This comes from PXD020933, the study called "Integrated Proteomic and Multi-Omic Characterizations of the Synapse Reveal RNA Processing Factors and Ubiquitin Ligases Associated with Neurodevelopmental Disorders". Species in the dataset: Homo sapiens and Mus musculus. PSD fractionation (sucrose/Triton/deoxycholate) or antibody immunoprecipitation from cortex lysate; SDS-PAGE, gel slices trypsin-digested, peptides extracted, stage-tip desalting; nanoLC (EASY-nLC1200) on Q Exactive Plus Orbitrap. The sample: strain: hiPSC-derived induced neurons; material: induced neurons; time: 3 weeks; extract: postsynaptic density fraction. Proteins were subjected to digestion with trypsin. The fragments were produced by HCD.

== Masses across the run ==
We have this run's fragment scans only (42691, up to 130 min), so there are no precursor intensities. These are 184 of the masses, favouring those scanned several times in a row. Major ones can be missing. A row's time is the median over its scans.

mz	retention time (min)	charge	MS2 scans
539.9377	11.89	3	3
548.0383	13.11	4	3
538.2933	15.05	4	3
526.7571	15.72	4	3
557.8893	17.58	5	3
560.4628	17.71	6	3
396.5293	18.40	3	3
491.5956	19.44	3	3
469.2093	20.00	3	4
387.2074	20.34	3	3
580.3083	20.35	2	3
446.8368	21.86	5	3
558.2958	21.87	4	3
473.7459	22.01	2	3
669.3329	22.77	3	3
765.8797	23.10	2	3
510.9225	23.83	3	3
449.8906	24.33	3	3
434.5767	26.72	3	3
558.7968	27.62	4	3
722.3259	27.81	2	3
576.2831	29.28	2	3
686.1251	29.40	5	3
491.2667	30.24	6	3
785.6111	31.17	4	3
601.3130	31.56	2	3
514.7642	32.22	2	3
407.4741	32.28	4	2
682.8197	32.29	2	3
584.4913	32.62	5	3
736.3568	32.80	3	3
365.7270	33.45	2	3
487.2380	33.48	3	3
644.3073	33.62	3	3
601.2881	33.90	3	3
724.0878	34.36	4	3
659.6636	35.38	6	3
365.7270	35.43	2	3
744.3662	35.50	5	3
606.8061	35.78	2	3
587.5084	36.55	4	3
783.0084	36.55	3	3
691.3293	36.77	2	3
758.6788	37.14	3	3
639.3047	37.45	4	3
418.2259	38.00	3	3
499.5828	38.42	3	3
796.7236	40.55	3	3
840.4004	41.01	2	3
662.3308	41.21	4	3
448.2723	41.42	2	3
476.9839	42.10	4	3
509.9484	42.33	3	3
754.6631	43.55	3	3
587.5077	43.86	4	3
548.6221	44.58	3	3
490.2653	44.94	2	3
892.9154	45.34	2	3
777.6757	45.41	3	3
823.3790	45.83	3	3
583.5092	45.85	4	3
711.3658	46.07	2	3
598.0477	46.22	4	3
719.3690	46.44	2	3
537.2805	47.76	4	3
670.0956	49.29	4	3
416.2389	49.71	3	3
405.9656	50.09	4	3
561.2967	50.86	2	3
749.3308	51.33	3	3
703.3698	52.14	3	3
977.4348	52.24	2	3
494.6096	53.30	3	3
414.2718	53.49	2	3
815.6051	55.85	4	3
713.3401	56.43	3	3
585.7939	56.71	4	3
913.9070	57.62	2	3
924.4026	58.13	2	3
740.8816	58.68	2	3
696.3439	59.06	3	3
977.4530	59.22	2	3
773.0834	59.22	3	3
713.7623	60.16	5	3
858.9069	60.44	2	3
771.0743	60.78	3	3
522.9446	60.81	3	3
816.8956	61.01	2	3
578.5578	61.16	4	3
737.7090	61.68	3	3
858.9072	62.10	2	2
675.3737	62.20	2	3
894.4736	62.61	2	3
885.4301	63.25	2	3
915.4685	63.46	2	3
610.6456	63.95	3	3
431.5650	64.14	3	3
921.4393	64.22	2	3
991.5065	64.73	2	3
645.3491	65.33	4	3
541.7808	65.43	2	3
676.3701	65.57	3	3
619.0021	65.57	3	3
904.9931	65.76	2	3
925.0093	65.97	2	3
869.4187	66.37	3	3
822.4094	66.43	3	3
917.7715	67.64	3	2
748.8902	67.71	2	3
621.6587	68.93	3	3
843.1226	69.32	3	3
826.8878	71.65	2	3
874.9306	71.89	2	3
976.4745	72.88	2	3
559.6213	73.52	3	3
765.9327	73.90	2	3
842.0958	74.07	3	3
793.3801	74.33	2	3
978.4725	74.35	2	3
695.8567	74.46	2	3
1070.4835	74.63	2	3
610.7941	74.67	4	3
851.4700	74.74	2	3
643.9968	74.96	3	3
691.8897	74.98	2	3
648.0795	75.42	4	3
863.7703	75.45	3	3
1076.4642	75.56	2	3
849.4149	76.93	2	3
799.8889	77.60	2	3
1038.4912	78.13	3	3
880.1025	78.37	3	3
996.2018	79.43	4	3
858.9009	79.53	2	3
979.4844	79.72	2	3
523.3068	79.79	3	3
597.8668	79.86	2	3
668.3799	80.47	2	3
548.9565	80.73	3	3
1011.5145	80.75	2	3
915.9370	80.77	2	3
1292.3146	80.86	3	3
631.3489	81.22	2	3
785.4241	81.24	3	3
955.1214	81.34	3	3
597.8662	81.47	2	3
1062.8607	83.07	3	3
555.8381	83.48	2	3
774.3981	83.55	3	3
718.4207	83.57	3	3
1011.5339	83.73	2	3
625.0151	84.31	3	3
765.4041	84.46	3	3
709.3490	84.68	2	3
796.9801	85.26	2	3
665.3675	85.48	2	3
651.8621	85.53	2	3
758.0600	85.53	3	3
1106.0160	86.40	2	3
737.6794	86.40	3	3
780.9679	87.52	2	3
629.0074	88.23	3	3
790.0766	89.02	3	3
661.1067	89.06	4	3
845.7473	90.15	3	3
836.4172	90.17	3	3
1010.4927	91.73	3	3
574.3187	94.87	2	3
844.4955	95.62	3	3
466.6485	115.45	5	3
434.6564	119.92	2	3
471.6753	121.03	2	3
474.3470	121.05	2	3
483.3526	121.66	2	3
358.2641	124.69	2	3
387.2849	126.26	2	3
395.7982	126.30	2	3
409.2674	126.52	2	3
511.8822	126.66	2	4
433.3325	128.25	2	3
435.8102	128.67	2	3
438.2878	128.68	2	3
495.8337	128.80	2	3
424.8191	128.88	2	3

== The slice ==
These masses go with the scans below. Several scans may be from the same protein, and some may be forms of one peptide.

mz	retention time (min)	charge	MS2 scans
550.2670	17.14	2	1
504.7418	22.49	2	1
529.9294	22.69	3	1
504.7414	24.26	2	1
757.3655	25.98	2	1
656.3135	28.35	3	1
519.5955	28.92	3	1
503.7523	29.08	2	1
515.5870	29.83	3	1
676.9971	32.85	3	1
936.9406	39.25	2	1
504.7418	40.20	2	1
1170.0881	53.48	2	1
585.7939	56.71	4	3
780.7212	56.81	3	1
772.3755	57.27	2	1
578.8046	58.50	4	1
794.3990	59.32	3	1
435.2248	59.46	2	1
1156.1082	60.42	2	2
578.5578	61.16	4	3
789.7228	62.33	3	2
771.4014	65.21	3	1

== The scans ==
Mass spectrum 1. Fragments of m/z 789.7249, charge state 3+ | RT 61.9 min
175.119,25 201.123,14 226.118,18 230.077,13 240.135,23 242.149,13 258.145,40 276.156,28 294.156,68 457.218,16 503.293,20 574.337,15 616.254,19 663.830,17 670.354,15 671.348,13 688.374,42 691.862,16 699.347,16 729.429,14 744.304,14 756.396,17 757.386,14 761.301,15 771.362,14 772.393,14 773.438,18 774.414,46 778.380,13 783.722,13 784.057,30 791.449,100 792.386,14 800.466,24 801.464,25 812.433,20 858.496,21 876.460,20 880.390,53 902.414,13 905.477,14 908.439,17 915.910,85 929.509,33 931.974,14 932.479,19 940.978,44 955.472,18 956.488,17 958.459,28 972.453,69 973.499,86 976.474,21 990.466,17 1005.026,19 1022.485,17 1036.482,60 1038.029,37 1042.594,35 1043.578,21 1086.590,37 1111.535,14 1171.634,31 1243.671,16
Matched peaks:
276.156 → y2 +EK
691.862 → y12++
812.433 → y14++ +LQ
876.460 → y15++ +Q
940.978 → y16++ +E
1005.026 → y17++ +K
670.354 → y17+++
230.077 → b2 +[Formyl]-SN
616.254 → b5 +EKE
744.304 → b6 +Q
908.439 → b16++
258.145 → y2-H2O
931.974 → y16-H2O++
932.479 → y16-NH3++
783.722 → p-H2O+++
784.057 → p-NH3+++
Peptide: [Formyl]-SNEKEQLQGLNDRFAGYIEK (0.25); else S[Formyl]NEKEQLQGLNDRFAGYIEK (0.15)
These differ only in where the modification sits.

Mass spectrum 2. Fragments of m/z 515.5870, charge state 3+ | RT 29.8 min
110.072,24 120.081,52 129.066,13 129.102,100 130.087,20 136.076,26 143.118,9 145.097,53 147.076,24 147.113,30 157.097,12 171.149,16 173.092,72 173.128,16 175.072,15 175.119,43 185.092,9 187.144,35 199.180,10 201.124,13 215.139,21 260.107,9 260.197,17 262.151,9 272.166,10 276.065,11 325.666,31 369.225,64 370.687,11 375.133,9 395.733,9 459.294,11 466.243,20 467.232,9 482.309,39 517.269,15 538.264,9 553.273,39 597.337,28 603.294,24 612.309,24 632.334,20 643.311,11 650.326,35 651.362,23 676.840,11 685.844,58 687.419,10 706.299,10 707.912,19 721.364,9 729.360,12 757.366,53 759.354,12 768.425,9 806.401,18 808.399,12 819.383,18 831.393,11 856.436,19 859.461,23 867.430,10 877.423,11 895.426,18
Matched peaks:
175.119 → y1 +R
466.243 → y4 +SGF
553.273 → y5 +S
650.326 → y6 +P
325.666 → y6++
612.309 → y12++
685.844 → y13++ +F
729.360 → y14++ +S
175.072 → b2 +SS
808.399 → b8
895.426 → b9 +S
676.840 → y13-H2O++
877.423 → b9-H2O
147.076 → a2
867.430 → a9
120.081 → imm F
Peptide: SSFSRVSGSPSSGFR (0.98)

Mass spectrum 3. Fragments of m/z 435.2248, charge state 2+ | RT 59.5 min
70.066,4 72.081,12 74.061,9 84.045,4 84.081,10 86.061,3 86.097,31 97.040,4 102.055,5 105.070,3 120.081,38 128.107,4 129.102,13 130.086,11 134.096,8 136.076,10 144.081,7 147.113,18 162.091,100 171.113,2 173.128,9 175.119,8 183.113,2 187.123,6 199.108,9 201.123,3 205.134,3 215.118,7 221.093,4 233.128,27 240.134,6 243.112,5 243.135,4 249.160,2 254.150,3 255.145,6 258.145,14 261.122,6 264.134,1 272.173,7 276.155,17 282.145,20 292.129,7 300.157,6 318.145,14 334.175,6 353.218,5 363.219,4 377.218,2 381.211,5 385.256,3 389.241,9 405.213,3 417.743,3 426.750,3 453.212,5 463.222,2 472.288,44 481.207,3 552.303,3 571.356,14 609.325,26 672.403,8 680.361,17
Matched peaks:
147.113 → y1 +K
276.155 → y2 +E
389.241 → y3 +I
552.303 → y4 +Y
609.325 → y5 +G
680.361 → y6 +A
261.122 → b2 +[Acetyl]-FA
318.145 → b3 +G
481.207 → b4 +Y
129.102 → y1-H2O
130.086 → y1-NH3
258.145 → y2-H2O
243.112 → b2-H2O
162.091 → a1
233.128 → a2
453.212 → a4
221.093 → int GY
243.135 → int IE
292.129 → int AGY
334.175 → int GYI
405.213 → int AGYI
463.222 → int GYIE
84.045 → imm E-H2O
84.081 → imm K-NH3
86.097 → imm L/I
102.055 → imm E
120.081 → imm F
136.076 → imm Y
Peptide: [Acetyl]-FAGYIEK (0.90)

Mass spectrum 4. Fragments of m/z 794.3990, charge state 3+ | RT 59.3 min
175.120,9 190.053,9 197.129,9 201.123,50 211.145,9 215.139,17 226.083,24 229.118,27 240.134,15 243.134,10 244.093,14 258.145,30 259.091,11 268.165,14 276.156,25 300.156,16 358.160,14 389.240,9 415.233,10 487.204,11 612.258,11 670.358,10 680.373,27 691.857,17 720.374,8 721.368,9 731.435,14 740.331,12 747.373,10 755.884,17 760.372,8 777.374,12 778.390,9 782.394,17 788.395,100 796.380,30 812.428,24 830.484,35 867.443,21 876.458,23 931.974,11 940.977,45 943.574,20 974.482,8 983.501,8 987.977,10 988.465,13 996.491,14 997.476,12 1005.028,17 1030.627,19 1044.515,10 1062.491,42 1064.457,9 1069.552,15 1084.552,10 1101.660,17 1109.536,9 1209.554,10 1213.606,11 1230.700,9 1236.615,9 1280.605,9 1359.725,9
Matched peaks:
276.156 → y2 +EK
389.240 → y3 +I
691.857 → y12++
755.884 → y13++ +Q
812.428 → y14++ +L
876.458 → y15++ +Q
940.977 → y16++ +E
1005.028 → y17++ +K
670.358 → y17+++
1069.552 → y18++ +E
244.093 → b2 +[Acetyl]-SN
258.145 → y2-H2O
747.373 → y13-NH3++
931.974 → y16-H2O++
226.083 → b2-H2O
612.258 → b5-H2O
987.977 → b17-H2O++
988.465 → b17-NH3++
1044.515 → b18-H2O++
1109.536 → b19-NH3++
788.395 → p-H2O+++
215.139 → int IE-CO
243.134 → int IE
Peptide: [Acetyl]-SNEKEQLQGLNDRFAGYIEK (0.90)

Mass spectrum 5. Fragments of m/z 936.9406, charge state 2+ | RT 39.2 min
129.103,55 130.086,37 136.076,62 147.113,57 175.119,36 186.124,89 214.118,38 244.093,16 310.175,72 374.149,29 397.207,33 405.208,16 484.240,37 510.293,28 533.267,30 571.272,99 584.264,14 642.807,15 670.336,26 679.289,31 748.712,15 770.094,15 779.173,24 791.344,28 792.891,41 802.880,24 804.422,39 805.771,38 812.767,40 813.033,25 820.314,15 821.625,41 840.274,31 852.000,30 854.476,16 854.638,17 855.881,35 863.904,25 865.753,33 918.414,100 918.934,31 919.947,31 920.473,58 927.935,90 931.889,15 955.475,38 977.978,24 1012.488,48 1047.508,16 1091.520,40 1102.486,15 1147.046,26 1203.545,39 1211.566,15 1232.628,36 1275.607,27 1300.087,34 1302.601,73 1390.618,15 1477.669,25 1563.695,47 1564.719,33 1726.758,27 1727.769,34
Matched peaks:
147.113 → y1 +K
310.175 → y2 +Y
397.207 → y3 +S
484.240 → y4 +S
571.272 → y5 +S
670.336 → y6 +V
955.475 → y9 +PST
918.414 → b8
1102.486 → b10 +PS
1203.545 → b11 +T
1302.601 → b12 +V
1563.695 → b15 +SSS
1726.758 → b16 +Y
129.103 → y1-H2O
130.086 → y1-NH3
642.807 → b12-H2O++
927.935 → p-H2O++
136.076 → imm Y
1727.769 → b16 13C
Peptide: [Acetyl]-SQSWSRGSPSTVSSSYK (0.70)

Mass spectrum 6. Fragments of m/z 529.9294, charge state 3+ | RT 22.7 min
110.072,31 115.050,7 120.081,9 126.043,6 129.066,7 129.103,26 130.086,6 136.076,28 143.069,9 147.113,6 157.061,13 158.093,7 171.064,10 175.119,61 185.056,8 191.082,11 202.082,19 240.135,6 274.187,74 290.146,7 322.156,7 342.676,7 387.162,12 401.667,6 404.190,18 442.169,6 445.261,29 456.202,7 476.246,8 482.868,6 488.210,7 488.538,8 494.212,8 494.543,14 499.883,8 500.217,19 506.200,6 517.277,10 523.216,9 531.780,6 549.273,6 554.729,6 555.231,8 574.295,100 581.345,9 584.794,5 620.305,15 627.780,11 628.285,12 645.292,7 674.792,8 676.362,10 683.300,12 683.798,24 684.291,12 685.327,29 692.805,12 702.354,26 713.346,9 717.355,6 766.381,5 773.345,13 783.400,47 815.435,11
Matched peaks:
175.119 → y1 +R
290.146 → y2 +D
404.190 → y3 +N
517.277 → y4 +L
574.295 → y5 +G
702.354 → y6 +Q
815.435 → y7 +L
202.082 → b2 +SN
773.345 → b6
158.093 → y1-NH3
387.162 → y3-NH3
685.327 → y6-NH3
342.676 → y6-H2O++
185.056 → b2-NH3
Peptide: SNEK[Carbamidomethyl]EQLQGLNDR (0.60); else SNEKE[Carbamidomethyl]QLQGLNDR (0.05); else SNE[Carbamidomethyl]KEQLQGLNDR (0.05)
These differ only in where the modification sits.

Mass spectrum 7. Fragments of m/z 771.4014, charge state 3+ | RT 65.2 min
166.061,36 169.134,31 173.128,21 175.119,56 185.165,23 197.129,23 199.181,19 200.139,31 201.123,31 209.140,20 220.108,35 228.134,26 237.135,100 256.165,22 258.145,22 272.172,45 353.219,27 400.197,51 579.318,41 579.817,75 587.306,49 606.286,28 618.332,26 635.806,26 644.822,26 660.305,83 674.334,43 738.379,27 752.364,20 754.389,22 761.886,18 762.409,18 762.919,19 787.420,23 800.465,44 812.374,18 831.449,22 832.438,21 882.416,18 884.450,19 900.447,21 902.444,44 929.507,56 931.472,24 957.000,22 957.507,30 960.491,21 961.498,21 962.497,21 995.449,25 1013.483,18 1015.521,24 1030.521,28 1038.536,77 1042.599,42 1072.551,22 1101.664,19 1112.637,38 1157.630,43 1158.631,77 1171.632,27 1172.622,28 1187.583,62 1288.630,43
Matched peaks:
175.119 → y1 +R
800.465 → y7
929.507 → y8 +E
1042.599 → y9 +I
1171.632 → y10 +E
957.000 → y16++
1038.536 → y17++ +Y
738.379 → y18+++ +H
237.135 → b2 +VH
400.197 → b3 +Y
1013.483 → b8
635.806 → b10++ +KE
752.364 → b6-H2O
995.449 → b8-H2O
209.140 → a2
957.507 → y16++ 13C
Peptide: VHYLEQQN[Deamidated]KEIEAEIQALR (0.65); else VHYLEQQ[Deamidated]NKEIEAEIQALR (0.15); else VHYLEQ[Deamidated]QNKEIEAEIQALR (0.15)
These differ only in where the modification sits.

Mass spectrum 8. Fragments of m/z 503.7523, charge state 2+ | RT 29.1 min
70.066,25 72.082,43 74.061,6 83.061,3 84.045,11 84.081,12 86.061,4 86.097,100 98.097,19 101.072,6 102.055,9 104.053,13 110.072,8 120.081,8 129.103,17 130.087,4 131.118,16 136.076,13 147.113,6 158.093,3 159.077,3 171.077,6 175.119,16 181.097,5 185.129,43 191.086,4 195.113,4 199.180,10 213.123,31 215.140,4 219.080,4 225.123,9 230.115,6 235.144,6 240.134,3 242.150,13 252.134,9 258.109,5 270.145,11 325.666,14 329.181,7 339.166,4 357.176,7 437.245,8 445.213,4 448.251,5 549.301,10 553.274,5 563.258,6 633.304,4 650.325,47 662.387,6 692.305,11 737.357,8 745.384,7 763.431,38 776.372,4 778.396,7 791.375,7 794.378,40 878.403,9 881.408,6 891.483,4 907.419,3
Against scan 2, this peptide measures about 538.25 Da lighter. Shared peaks include that scan's y1, y5, y6 and y6++. Shifted by that mass: that scan's b8 to 270.145 (b3 here), b9 to 357.176 (b4 here).
Matched peaks:
175.119 → y1 +R
553.274 → y5
650.325 → y6 +P
325.666 → y6++
737.357 → y7 +S
794.378 → y8 +G
881.408 → y9 +S
213.123 → b2 +[Delta:H(2)C(2)]-VS
270.145 → b3 +G
357.176 → b4 +S
158.093 → y1-NH3
633.304 → y6-NH3
776.372 → y8-H2O
195.113 → b2-H2O
252.134 → b3-H2O
339.166 → b4-H2O
98.097 → a1
185.129 → a2
242.150 → a3
329.181 → a4
70.066 → imm P
72.082 → imm V
120.081 → imm F
Peptide: [Delta:H(2)C(2)]-VSGSPSSGFR (0.80)

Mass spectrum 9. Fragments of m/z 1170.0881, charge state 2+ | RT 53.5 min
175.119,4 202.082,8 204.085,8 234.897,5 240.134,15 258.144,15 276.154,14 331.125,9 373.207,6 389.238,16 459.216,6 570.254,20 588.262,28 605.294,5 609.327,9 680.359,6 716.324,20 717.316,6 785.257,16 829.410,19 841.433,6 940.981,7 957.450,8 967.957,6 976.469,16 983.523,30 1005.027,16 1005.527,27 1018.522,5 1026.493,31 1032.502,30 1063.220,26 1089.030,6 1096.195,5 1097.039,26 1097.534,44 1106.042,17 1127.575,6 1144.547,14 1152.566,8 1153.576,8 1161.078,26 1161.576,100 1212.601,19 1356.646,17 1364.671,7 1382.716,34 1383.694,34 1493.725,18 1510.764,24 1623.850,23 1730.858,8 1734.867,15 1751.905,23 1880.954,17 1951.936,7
Compared with scan 4, this peptide measures about 42.01 Da lighter. The peaks in common include scan 4's y2, y3, y16++ and y17++. Moved by the same mass: that scan's b2 to 202.082.
Matched peaks:
276.154 → y2 +EK
389.238 → y3 +I
609.327 → y5 +GY
680.359 → y6 +A
983.523 → y8 +RF
1212.601 → y10 +ND
1382.716 → y12 +GL
1510.764 → y13 +Q
1623.850 → y14 +L
1751.905 → y15 +Q
1880.954 → y16 +E
940.981 → y16++
1005.027 → y17++ +K
202.082 → b2 +SN
331.125 → b3 +E
459.216 → b4 +K
588.262 → b5 +E
716.324 → b6 +Q
829.410 → b7 +L
957.450 → b8 +Q
1127.575 → b10 +GL
1356.646 → b12 +ND
1730.858 → b15 +RFA
1032.502 → b18++ +GYI
1097.039 → b19++ +E
258.144 → y2-H2O
1364.671 → y12-H2O
1493.725 → y13-NH3
1734.867 → y15-NH3
570.254 → b5-H2O
1161.078 → p-H2O++
1161.576 → p-NH3++
1005.527 → y17++ 13C
1097.534 → b19++ 13C
Peptide: SNEKEQLQGLNDRFAGYIEK (0.99)

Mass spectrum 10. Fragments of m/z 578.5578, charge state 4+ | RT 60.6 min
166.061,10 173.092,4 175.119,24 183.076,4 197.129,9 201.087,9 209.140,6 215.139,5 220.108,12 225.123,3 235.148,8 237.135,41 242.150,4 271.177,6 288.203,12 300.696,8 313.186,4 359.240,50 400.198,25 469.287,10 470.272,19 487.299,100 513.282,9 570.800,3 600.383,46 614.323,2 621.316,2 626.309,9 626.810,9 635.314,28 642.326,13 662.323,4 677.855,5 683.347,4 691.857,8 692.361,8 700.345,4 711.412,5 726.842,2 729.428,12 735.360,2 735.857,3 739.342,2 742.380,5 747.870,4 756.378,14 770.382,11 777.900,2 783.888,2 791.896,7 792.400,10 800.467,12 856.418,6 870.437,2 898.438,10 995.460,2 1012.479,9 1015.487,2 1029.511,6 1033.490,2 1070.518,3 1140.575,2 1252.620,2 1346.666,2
Matched peaks:
175.119 → y1 +R
288.203 → y2 +L
359.240 → y3 +A
487.299 → y4 +Q
600.383 → y5 +I
300.696 → y5++
729.428 → y6 +E
800.467 → y7 +A
692.361 → y17+++
237.135 → b2 +VH
400.198 → b3 +Y
513.282 → b4 +L
642.326 → b5 +E
770.382 → b6 +Q
898.438 → b7 +Q
1012.479 → b8 +N
1140.575 → b9 +K
635.314 → b10++ +E
691.857 → b11++ +I
756.378 → b12++ +E
791.896 → b13++ +A
856.418 → b14++ +E
271.177 → y2-NH3
469.287 → y4-H2O
470.272 → y4-NH3
711.412 → y6-H2O
995.460 → b8-NH3
626.309 → b10-H2O++
683.347 → b11-NH3++
747.870 → b12-NH3++
209.140 → a2
173.092 → int EA-CO
183.076 → int EA-H2O
201.087 → int EA
242.150 → int IQ
313.186 → int IQA
626.810 → b10-H2O++ 13C
792.400 → b13++ 13C
Peptide: VHYLEQQNKEIEAEIQALR (0.99)

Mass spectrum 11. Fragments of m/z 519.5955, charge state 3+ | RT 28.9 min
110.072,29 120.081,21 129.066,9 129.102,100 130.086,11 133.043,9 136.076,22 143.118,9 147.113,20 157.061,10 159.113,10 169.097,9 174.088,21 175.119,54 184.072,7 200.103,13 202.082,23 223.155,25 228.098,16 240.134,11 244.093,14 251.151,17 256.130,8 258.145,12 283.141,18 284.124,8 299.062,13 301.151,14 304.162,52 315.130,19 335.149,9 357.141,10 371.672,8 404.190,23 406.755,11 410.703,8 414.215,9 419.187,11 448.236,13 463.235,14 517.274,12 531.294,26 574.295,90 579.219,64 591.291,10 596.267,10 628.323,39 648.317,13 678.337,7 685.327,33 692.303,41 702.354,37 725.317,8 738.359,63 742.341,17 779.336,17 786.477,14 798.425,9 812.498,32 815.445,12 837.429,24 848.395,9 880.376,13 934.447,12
Matched peaks:
175.119 → y1 +R
404.190 → y3 +ND
517.274 → y4 +L
574.295 → y5 +G
702.354 → y6 +Q
815.445 → y7 +L
228.098 → b2 +[Delta:H(2)C(2)]-SN
357.141 → b3 +E
742.341 → b6 +KEQ
371.672 → b6++
685.327 → y6-NH3
596.267 → b5-H2O
725.317 → b6-NH3
200.103 → a2
Peptide: [Delta:H(2)C(2)]-SNEKEQLQGLNDR (0.80)

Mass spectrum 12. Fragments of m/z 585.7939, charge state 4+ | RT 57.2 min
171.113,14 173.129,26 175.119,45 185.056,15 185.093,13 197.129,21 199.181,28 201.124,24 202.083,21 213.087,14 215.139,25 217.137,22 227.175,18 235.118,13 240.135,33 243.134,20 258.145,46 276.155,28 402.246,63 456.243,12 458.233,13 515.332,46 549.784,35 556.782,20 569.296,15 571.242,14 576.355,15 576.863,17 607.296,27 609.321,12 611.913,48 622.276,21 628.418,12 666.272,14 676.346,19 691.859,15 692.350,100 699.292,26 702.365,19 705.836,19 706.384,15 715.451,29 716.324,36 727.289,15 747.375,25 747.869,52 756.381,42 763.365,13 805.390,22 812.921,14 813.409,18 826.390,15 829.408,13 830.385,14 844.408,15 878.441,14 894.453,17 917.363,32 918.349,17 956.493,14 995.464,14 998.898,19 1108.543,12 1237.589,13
Against scan 9, the neutral mass is about 0.98 Da heavier. Shared peaks include scan 9's b2, b6, b7, y2 and y5.
Matched peaks:
276.155 → y2 +EK
609.321 → y5 +GYI
549.784 → y9++
607.296 → y10++ +N[Deamidated]
692.350 → y12++ +GL
756.381 → y13++ +Q
812.921 → y14++ +L
202.083 → b2 +SN
716.324 → b6
829.408 → b7 +L
258.145 → y2-H2O
747.375 → y13-H2O++
747.869 → y13-NH3++
185.056 → b2-NH3
571.242 → b5-NH3
699.292 → b6-NH3
Peptide: SNEKEQLQGLN[Deamidated]DRFAGYIEK (0.90)

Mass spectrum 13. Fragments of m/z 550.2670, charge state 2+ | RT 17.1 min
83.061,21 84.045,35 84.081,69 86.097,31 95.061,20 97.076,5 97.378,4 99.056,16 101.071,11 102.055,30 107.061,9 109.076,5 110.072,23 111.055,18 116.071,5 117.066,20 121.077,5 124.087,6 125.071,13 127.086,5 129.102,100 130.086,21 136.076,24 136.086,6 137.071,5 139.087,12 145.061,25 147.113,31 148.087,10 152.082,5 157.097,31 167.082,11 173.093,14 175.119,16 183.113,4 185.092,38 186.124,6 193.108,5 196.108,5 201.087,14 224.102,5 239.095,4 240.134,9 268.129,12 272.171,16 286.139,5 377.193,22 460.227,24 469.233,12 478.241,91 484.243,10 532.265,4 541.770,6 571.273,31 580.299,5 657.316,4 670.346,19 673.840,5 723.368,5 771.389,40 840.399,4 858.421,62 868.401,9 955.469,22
Matched peaks:
147.113 → y1 +K
484.243 → y4 +SSY
571.273 → y5 +S
286.139 → y5++
670.346 → y6 +V
771.389 → y7 +T
858.421 → y8 +S
955.469 → y9 +P
478.241 → y9++
145.061 → b2 +GS
129.102 → y1-H2O
130.086 → y1-NH3
377.193 → y7-H2O++
840.399 → y8-H2O
469.233 → y9-H2O++
224.102 → b3-H2O
117.066 → a2
84.081 → imm K-NH3
136.076 → imm Y
Peptide: GSPSTVSSSYK (0.99)

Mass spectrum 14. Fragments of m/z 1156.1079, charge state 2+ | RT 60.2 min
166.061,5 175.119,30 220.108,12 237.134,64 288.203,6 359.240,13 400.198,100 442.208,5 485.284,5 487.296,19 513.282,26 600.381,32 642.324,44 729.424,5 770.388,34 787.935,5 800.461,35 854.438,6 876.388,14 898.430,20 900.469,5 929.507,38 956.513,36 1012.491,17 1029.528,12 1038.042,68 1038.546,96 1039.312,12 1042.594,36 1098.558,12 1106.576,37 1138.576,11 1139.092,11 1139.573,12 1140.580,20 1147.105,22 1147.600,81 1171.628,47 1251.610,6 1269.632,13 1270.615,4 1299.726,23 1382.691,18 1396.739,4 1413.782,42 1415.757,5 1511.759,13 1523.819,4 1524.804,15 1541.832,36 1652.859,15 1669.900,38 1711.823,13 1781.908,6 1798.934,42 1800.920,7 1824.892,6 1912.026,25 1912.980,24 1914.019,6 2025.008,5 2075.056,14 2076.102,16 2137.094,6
Same neutral mass as scan 10, in a different charge state and at about the same time. Shared peaks include that scan's b9, y1, y2, y3, y4, y5, y6 and y7.
Matched peaks:
175.119 → y1 +R
288.203 → y2 +L
359.240 → y3 +A
487.296 → y4 +Q
600.381 → y5 +I
729.424 → y6 +E
800.461 → y7 +A
929.507 → y8 +E
1042.594 → y9 +I
1171.628 → y10 +E
1299.726 → y11 +K
1413.782 → y12 +N
1541.832 → y13 +Q
1669.900 → y14 +Q
1798.934 → y15 +E
1912.026 → y16 +L
956.513 → y16++
2075.056 → y17 +Y
1038.042 → y17++
1106.576 → y18++ +H
237.134 → b2 +VH
400.198 → b3 +Y
513.282 → b4 +L
642.324 → b5 +E
770.388 → b6 +Q
898.430 → b7 +Q
1012.491 → b8 +N
1140.580 → b9 +K
1269.632 → b10 +E
1382.691 → b11 +I
1511.759 → b12 +E
1711.823 → b14 +AE
1824.892 → b15 +I
2137.094 → b18 +QAL
1396.739 → y12-NH3
1523.819 → y13-H2O
1524.804 → y13-NH3
1652.859 → y14-NH3
1781.908 → y15-NH3
1029.528 → y17-NH3++
1251.610 → b10-H2O
485.284 → a4
1147.105 → p-H2O++
1147.600 → p-NH3++
1038.546 → y17++ 13C
Peptide: VHYLEQQNKEIEAEIQALR (0.99)

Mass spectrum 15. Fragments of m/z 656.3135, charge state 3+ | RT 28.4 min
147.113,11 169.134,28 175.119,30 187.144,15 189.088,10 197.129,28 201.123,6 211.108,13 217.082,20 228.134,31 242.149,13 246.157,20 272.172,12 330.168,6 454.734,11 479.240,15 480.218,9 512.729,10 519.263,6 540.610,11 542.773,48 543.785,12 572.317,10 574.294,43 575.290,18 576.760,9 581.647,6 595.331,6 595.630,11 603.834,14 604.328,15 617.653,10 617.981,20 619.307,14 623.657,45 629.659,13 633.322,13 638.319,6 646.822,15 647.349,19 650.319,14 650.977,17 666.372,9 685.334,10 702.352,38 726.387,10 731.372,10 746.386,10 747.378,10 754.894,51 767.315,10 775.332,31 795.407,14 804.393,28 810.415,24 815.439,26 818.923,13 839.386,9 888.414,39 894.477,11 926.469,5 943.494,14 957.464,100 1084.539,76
Matched peaks:
175.119 → y1 +R
574.294 → y5
702.352 → y6 +Q
815.439 → y7 +L
943.494 → y8 +Q
201.123 → b2 +LS
767.315 → b6
512.729 → b8++ +KE
576.760 → b9++ +Q
685.334 → y6-NH3
926.469 → b8-H3PO4
888.414 → b15-NH3++
623.657 → p-H3PO4+++
650.319 → p-H2O+++
Peptide: LSRS[Phospho]NEKEQLQGLNDR (0.75); else LS[Phospho]RSNEKEQLQGLNDR (0.20)
These differ only in where the modification sits.

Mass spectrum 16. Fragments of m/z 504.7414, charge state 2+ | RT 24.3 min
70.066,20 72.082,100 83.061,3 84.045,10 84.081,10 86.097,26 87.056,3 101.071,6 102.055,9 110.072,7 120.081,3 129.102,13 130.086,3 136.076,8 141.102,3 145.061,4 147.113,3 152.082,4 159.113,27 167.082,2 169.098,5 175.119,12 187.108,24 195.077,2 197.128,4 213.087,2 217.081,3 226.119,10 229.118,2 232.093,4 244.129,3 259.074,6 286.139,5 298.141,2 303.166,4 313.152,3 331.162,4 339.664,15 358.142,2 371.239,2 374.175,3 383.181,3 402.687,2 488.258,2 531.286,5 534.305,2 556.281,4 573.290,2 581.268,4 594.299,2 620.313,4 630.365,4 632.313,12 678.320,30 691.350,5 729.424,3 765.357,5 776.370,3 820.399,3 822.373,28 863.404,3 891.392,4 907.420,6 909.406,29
Matched peaks:
175.119 → y1 +R
581.268 → y5
678.320 → y6 +P
339.664 → y6++
765.357 → y7 +S
383.181 → y7++
822.373 → y8 +G
909.406 → y9 +S
187.108 → b2 +VS
244.129 → b3 +G
331.162 → b4 +S
374.175 → y7-H2O++
402.687 → y8-H2O++
891.392 → y9-H2O
169.098 → b2-H2O
226.119 → b3-H2O
313.152 → b4-H2O
159.113 → a2
303.166 → a4
145.061 → int SG
195.077 → int PS[Formyl]-H2O
213.087 → int PS[Formyl]
232.093 → int SGS
70.066 → imm P
72.082 → imm V
120.081 → imm F
Peptide: VSGSPS[Formyl]SGFR (0.45); else VSGSPSS[Formyl]GFR (0.40)
These differ only in where the modification sits.

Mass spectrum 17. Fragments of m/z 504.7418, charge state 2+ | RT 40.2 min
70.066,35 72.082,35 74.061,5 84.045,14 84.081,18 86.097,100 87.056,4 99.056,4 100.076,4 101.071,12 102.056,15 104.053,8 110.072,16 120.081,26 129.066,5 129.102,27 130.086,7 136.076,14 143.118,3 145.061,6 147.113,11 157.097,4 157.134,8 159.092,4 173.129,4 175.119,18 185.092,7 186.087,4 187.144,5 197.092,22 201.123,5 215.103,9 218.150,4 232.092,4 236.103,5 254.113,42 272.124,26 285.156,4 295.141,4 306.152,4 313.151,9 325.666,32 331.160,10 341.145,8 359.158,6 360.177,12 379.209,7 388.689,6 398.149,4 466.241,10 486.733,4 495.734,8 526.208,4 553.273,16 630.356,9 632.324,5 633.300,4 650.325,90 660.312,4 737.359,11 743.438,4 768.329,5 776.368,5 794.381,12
Against scan 2, the neutral mass is about 536.27 Da lighter. Shared peaks include that scan's y1, y4, y5, y6 and y6++. Moved by the same mass: scan 2's b8 to 272.124 (b3 here), b9 to 359.158 (b4 here).
Matched peaks:
175.119 → y1 +R
379.209 → y3 +GF
466.241 → y4 +S
553.273 → y5 +S
650.325 → y6 +P
325.666 → y6++
737.359 → y7 +S
794.381 → y8 +G
215.103 → b2 +[Formyl]-VS
272.124 → b3 +G
359.158 → b4 +S
633.300 → y6-NH3
360.177 → y7-H2O++
776.368 → y8-H2O
388.689 → y8-H2O++
197.092 → b2-H2O
254.113 → b3-H2O
341.145 → b4-H2O
100.076 → a1
331.160 → a4
495.734 → p-H2O++
145.061 → int SG
157.097 → int SP-CO
185.092 → int SP
232.092 → int SGS
70.066 → imm P
72.082 → imm V
120.081 → imm F
Peptide: [Formyl]-VSGSPSSGFR (0.80); else VS[Formyl]GSPSSGFR (0.10)
These differ only in where the modification sits.

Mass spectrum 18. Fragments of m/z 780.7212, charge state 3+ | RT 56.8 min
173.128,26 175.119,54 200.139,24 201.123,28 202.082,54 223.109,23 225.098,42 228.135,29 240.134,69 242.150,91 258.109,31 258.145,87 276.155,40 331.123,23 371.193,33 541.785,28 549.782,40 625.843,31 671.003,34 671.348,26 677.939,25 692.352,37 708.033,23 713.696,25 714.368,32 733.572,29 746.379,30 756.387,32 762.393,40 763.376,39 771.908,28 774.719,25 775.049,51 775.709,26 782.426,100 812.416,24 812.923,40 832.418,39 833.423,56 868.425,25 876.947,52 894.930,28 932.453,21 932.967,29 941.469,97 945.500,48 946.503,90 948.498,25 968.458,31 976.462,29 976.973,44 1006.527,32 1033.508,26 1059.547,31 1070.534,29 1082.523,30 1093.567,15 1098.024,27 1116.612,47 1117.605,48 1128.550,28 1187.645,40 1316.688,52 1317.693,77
Same neutral mass as scan 12, at another charge and at about the same time. The peaks in common include scan 12's b2, y2, y9++, y12++, y13++ and y14++.
Matched peaks:
276.155 → y2 +EK
549.782 → y9++
692.352 → y12++ +GLN[Deamidated]
756.387 → y13++ +Q
812.923 → y14++ +L
876.947 → y15++ +Q
941.469 → y16++ +E
713.696 → y18+++ +EK
202.082 → b2 +SN
331.123 → b3 +E
894.930 → b16++
976.462 → b17++ +Y
258.145 → y2-H2O
868.425 → y15-NH3++
932.453 → y16-H2O++
932.967 → y16-NH3++
774.719 → p-H2O+++
775.049 → p-NH3+++
371.193 → int EQL
Peptide: SNEKEQLQGLN[Deamidated]DRFAGYIEK (0.90)

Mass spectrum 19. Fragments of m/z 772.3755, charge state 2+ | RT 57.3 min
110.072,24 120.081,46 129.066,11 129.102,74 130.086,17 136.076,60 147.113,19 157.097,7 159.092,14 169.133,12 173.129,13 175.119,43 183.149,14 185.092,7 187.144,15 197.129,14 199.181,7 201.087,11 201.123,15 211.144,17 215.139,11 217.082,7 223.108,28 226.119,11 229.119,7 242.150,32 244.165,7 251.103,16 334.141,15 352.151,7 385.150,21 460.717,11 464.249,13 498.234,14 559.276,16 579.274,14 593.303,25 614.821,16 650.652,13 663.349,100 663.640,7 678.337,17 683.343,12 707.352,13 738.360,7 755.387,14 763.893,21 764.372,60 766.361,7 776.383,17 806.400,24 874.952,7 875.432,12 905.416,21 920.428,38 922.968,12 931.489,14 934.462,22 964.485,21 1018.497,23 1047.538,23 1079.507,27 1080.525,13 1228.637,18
Matched peaks:
175.119 → y1 +R
593.303 → y5
707.352 → y6 +N
764.372 → y7 +G
964.485 → y9 +SL
1079.507 → y10 +D
251.103 → b2 +SY
352.151 → b3 +T
334.141 → b3-H2O
223.108 → a2
136.076 → imm Y
Peptide: SYTLDSLGNPSAYR (0.99)

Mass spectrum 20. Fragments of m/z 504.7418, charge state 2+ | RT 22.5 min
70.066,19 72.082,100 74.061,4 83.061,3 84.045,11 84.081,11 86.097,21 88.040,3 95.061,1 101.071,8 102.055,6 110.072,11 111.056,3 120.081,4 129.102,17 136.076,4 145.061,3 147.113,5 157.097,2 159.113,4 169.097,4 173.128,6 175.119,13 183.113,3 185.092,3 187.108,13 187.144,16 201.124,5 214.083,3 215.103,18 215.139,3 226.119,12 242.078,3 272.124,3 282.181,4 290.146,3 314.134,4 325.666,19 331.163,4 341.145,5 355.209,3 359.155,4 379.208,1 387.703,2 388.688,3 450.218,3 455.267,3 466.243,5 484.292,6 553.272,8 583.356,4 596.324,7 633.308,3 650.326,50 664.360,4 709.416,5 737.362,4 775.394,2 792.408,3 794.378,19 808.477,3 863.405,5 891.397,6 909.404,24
Compared with scan 2, this peptide measures about 536.27 Da lighter. The peaks in common include that scan's y1, y4, y5, y6 and y6++. Moved by the same mass: scan 2's b8 to 272.124 (b3 here), b9 to 359.155 (b4 here).
Matched peaks:
175.119 → y1 +R
379.208 → y3 +GF
466.243 → y4 +S
553.272 → y5 +S
650.326 → y6 +P
325.666 → y6++
737.362 → y7 +S
794.378 → y8 +G
909.404 → y9 +S[Formyl]
215.103 → b2 +VS[Formyl]
272.124 → b3 +G
359.155 → b4 +S
388.688 → y8-H2O++
891.397 → y9-H2O
341.145 → b4-H2O
187.108 → a2
331.163 → a4
145.061 → int GS
157.097 → int SP-CO
185.092 → int SP
70.066 → imm P
72.082 → imm V
120.081 → imm F
Peptide: VS[Formyl]GSPSSGFR (0.85)

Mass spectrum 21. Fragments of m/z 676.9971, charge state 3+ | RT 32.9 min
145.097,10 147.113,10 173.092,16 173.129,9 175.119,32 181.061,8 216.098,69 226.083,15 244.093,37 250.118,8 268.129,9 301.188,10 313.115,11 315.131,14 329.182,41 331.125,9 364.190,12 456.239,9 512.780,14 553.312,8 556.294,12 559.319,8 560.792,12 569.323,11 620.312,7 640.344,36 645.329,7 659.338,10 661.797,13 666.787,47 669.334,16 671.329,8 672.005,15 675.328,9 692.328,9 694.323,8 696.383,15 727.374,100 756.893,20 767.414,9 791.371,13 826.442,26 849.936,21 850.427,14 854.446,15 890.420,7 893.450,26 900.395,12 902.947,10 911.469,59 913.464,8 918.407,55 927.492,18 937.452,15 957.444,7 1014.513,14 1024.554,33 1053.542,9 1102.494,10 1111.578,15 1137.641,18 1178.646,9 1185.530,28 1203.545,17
Matched peaks: none made
Peptide: none found

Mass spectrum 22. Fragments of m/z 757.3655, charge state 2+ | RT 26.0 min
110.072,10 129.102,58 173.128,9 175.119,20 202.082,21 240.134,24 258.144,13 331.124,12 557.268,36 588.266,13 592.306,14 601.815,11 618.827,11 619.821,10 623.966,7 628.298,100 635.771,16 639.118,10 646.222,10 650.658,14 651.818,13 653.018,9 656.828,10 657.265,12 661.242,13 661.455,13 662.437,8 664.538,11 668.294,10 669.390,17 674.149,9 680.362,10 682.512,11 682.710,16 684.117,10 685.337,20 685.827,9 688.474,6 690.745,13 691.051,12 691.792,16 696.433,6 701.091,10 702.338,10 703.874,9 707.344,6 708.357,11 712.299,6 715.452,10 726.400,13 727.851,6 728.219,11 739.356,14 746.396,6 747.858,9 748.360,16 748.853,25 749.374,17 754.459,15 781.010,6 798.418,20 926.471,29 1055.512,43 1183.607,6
Relative to scan 9, the neutral mass is about 825.45 Da lighter. The peaks in common include that scan's b2, b3 and b5. Shifted by that mass, divided by the ion's charge: scan 9's y12 to 557.268 (y5 here), y14 to 798.418 (y7 here), y15 to 926.471 (y8 here), y16 to 1055.512 (y9 here), y17++ to 592.306 (y10++ here).
Matched peaks:
175.119 → y1 +R
557.268 → y5
798.418 → y7 +LQ
926.471 → y8 +Q
1055.512 → y9 +E
1183.607 → y10 +K
592.306 → y10++
656.828 → y11++ +E
202.082 → b2 +SN
331.124 → b3 +E
588.266 → b5 +KE
668.294 → y6-NH3
748.360 → p-H2O++
748.853 → p-NH3++
Peptide: SNEKEQLQGLN[Ammonia-loss]DR (0.70)

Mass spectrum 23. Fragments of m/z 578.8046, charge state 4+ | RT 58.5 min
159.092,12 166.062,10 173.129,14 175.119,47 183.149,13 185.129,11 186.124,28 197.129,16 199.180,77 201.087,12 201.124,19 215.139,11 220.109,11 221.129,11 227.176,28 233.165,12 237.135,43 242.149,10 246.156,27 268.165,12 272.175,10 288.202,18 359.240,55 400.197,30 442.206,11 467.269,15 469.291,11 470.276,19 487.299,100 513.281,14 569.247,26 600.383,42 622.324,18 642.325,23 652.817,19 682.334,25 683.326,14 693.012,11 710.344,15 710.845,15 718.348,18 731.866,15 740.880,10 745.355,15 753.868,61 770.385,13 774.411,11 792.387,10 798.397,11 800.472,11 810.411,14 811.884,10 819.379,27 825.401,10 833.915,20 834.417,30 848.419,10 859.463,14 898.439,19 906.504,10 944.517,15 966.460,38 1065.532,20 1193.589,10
Compared with scan 10, this peptide measures about 0.99 Da heavier. Recurring here: scan 10's b6, b7, y1, y2, y3, y4, y5 and y7. Shifted by that mass, divided by the ion's charge: scan 10's b13++ to 792.387.
Matched peaks:
175.119 → y1 +R
288.202 → y2 +L
359.240 → y3 +A
487.299 → y4 +Q
600.383 → y5 +I
800.472 → y7 +AE
237.135 → b2 +VH
400.197 → b3 +Y
513.281 → b4 +L
642.325 → b5 +E
770.385 → b6 +Q
898.439 → b7 +Q
792.387 → b13++
469.291 → y4-H2O
470.276 → y4-NH3
Peptide: VHYLEQQN[Deamidated]KEIEAEIQALR (0.80); else VHYLEQQNKEIEAEIQALR isolated at M+1 (0.05)
Deamidation and a 13C precursor both add about 1 Da.

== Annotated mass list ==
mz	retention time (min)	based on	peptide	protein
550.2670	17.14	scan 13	GSPSTVSSSYK	NEFM
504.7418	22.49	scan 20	VS[Formyl]GSPSSGFR	NEFM
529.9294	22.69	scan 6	SNEK[Carbamidomethyl]EQLQGLNDR (uncertain)	NEFM, if the peptide is right
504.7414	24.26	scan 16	VSGSPS[Formyl]SGFR (site uncertain)	NEFM
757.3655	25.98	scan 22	SNEKEQLQGLN[Ammonia-loss]DR (uncertain)	NEFM, if the peptide is right
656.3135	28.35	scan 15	LSRS[Phospho]NEKEQLQGLNDR (site uncertain)	NEFM
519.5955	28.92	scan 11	[Delta:H(2)C(2)]-SNEKEQLQGLNDR (uncertain)	NEFM, if the peptide is right
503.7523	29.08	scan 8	[Delta:H(2)C(2)]-VSGSPSSGFR (uncertain)	NEFM, if the peptide is right
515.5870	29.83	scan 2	SSFSRVSGSPSSGFR	NEFM
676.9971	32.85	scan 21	unlabelled	-
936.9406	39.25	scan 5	[Acetyl]-SQSWSRGSPSTVSSSYK (uncertain)	NEFM, if the peptide is right
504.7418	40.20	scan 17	[Formyl]-VSGSPSSGFR (site uncertain)	NEFM
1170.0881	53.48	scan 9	SNEKEQLQGLNDRFAGYIEK	NEFM
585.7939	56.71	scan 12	SNEKEQLQGLN[Deamidated]DRFAGYIEK	NEFM
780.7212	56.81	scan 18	SNEKEQLQGLN[Deamidated]DRFAGYIEK	NEFM
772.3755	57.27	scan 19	SYTLDSLGNPSAYR	NEFM
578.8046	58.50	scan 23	VHYLEQQN[Deamidated]KEIEAEIQALR (uncertain)	NEFM
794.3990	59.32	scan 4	[Acetyl]-SNEKEQLQGLNDRFAGYIEK	NEFM
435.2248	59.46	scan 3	[Acetyl]-FAGYIEK	NEFM
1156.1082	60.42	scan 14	VHYLEQQNKEIEAEIQALR	NEFM
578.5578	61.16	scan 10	VHYLEQQNKEIEAEIQALR	NEFM
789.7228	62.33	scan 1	[Formyl]-SNEKEQLQGLNDRFAGYIEK (only a guess)	NEFM, if the peptide is right
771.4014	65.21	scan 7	VHYLEQQN[Deamidated]KEIEAEIQALR (site uncertain)	NEFM

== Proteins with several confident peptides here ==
- Scans 2, 3, 4, 7, 9, 10, 12, 13, 14, 15, 16, 17, 18, 19, 20 and 23: 8 peptides of Neurofilament medium polypeptide (NEFM, P07197). These scans cover residues 2-15, 22-36, 43-53 and 96-137 of its 916 residues. Scans 1, 5, 6, 8, 11 and 22 may belong here too.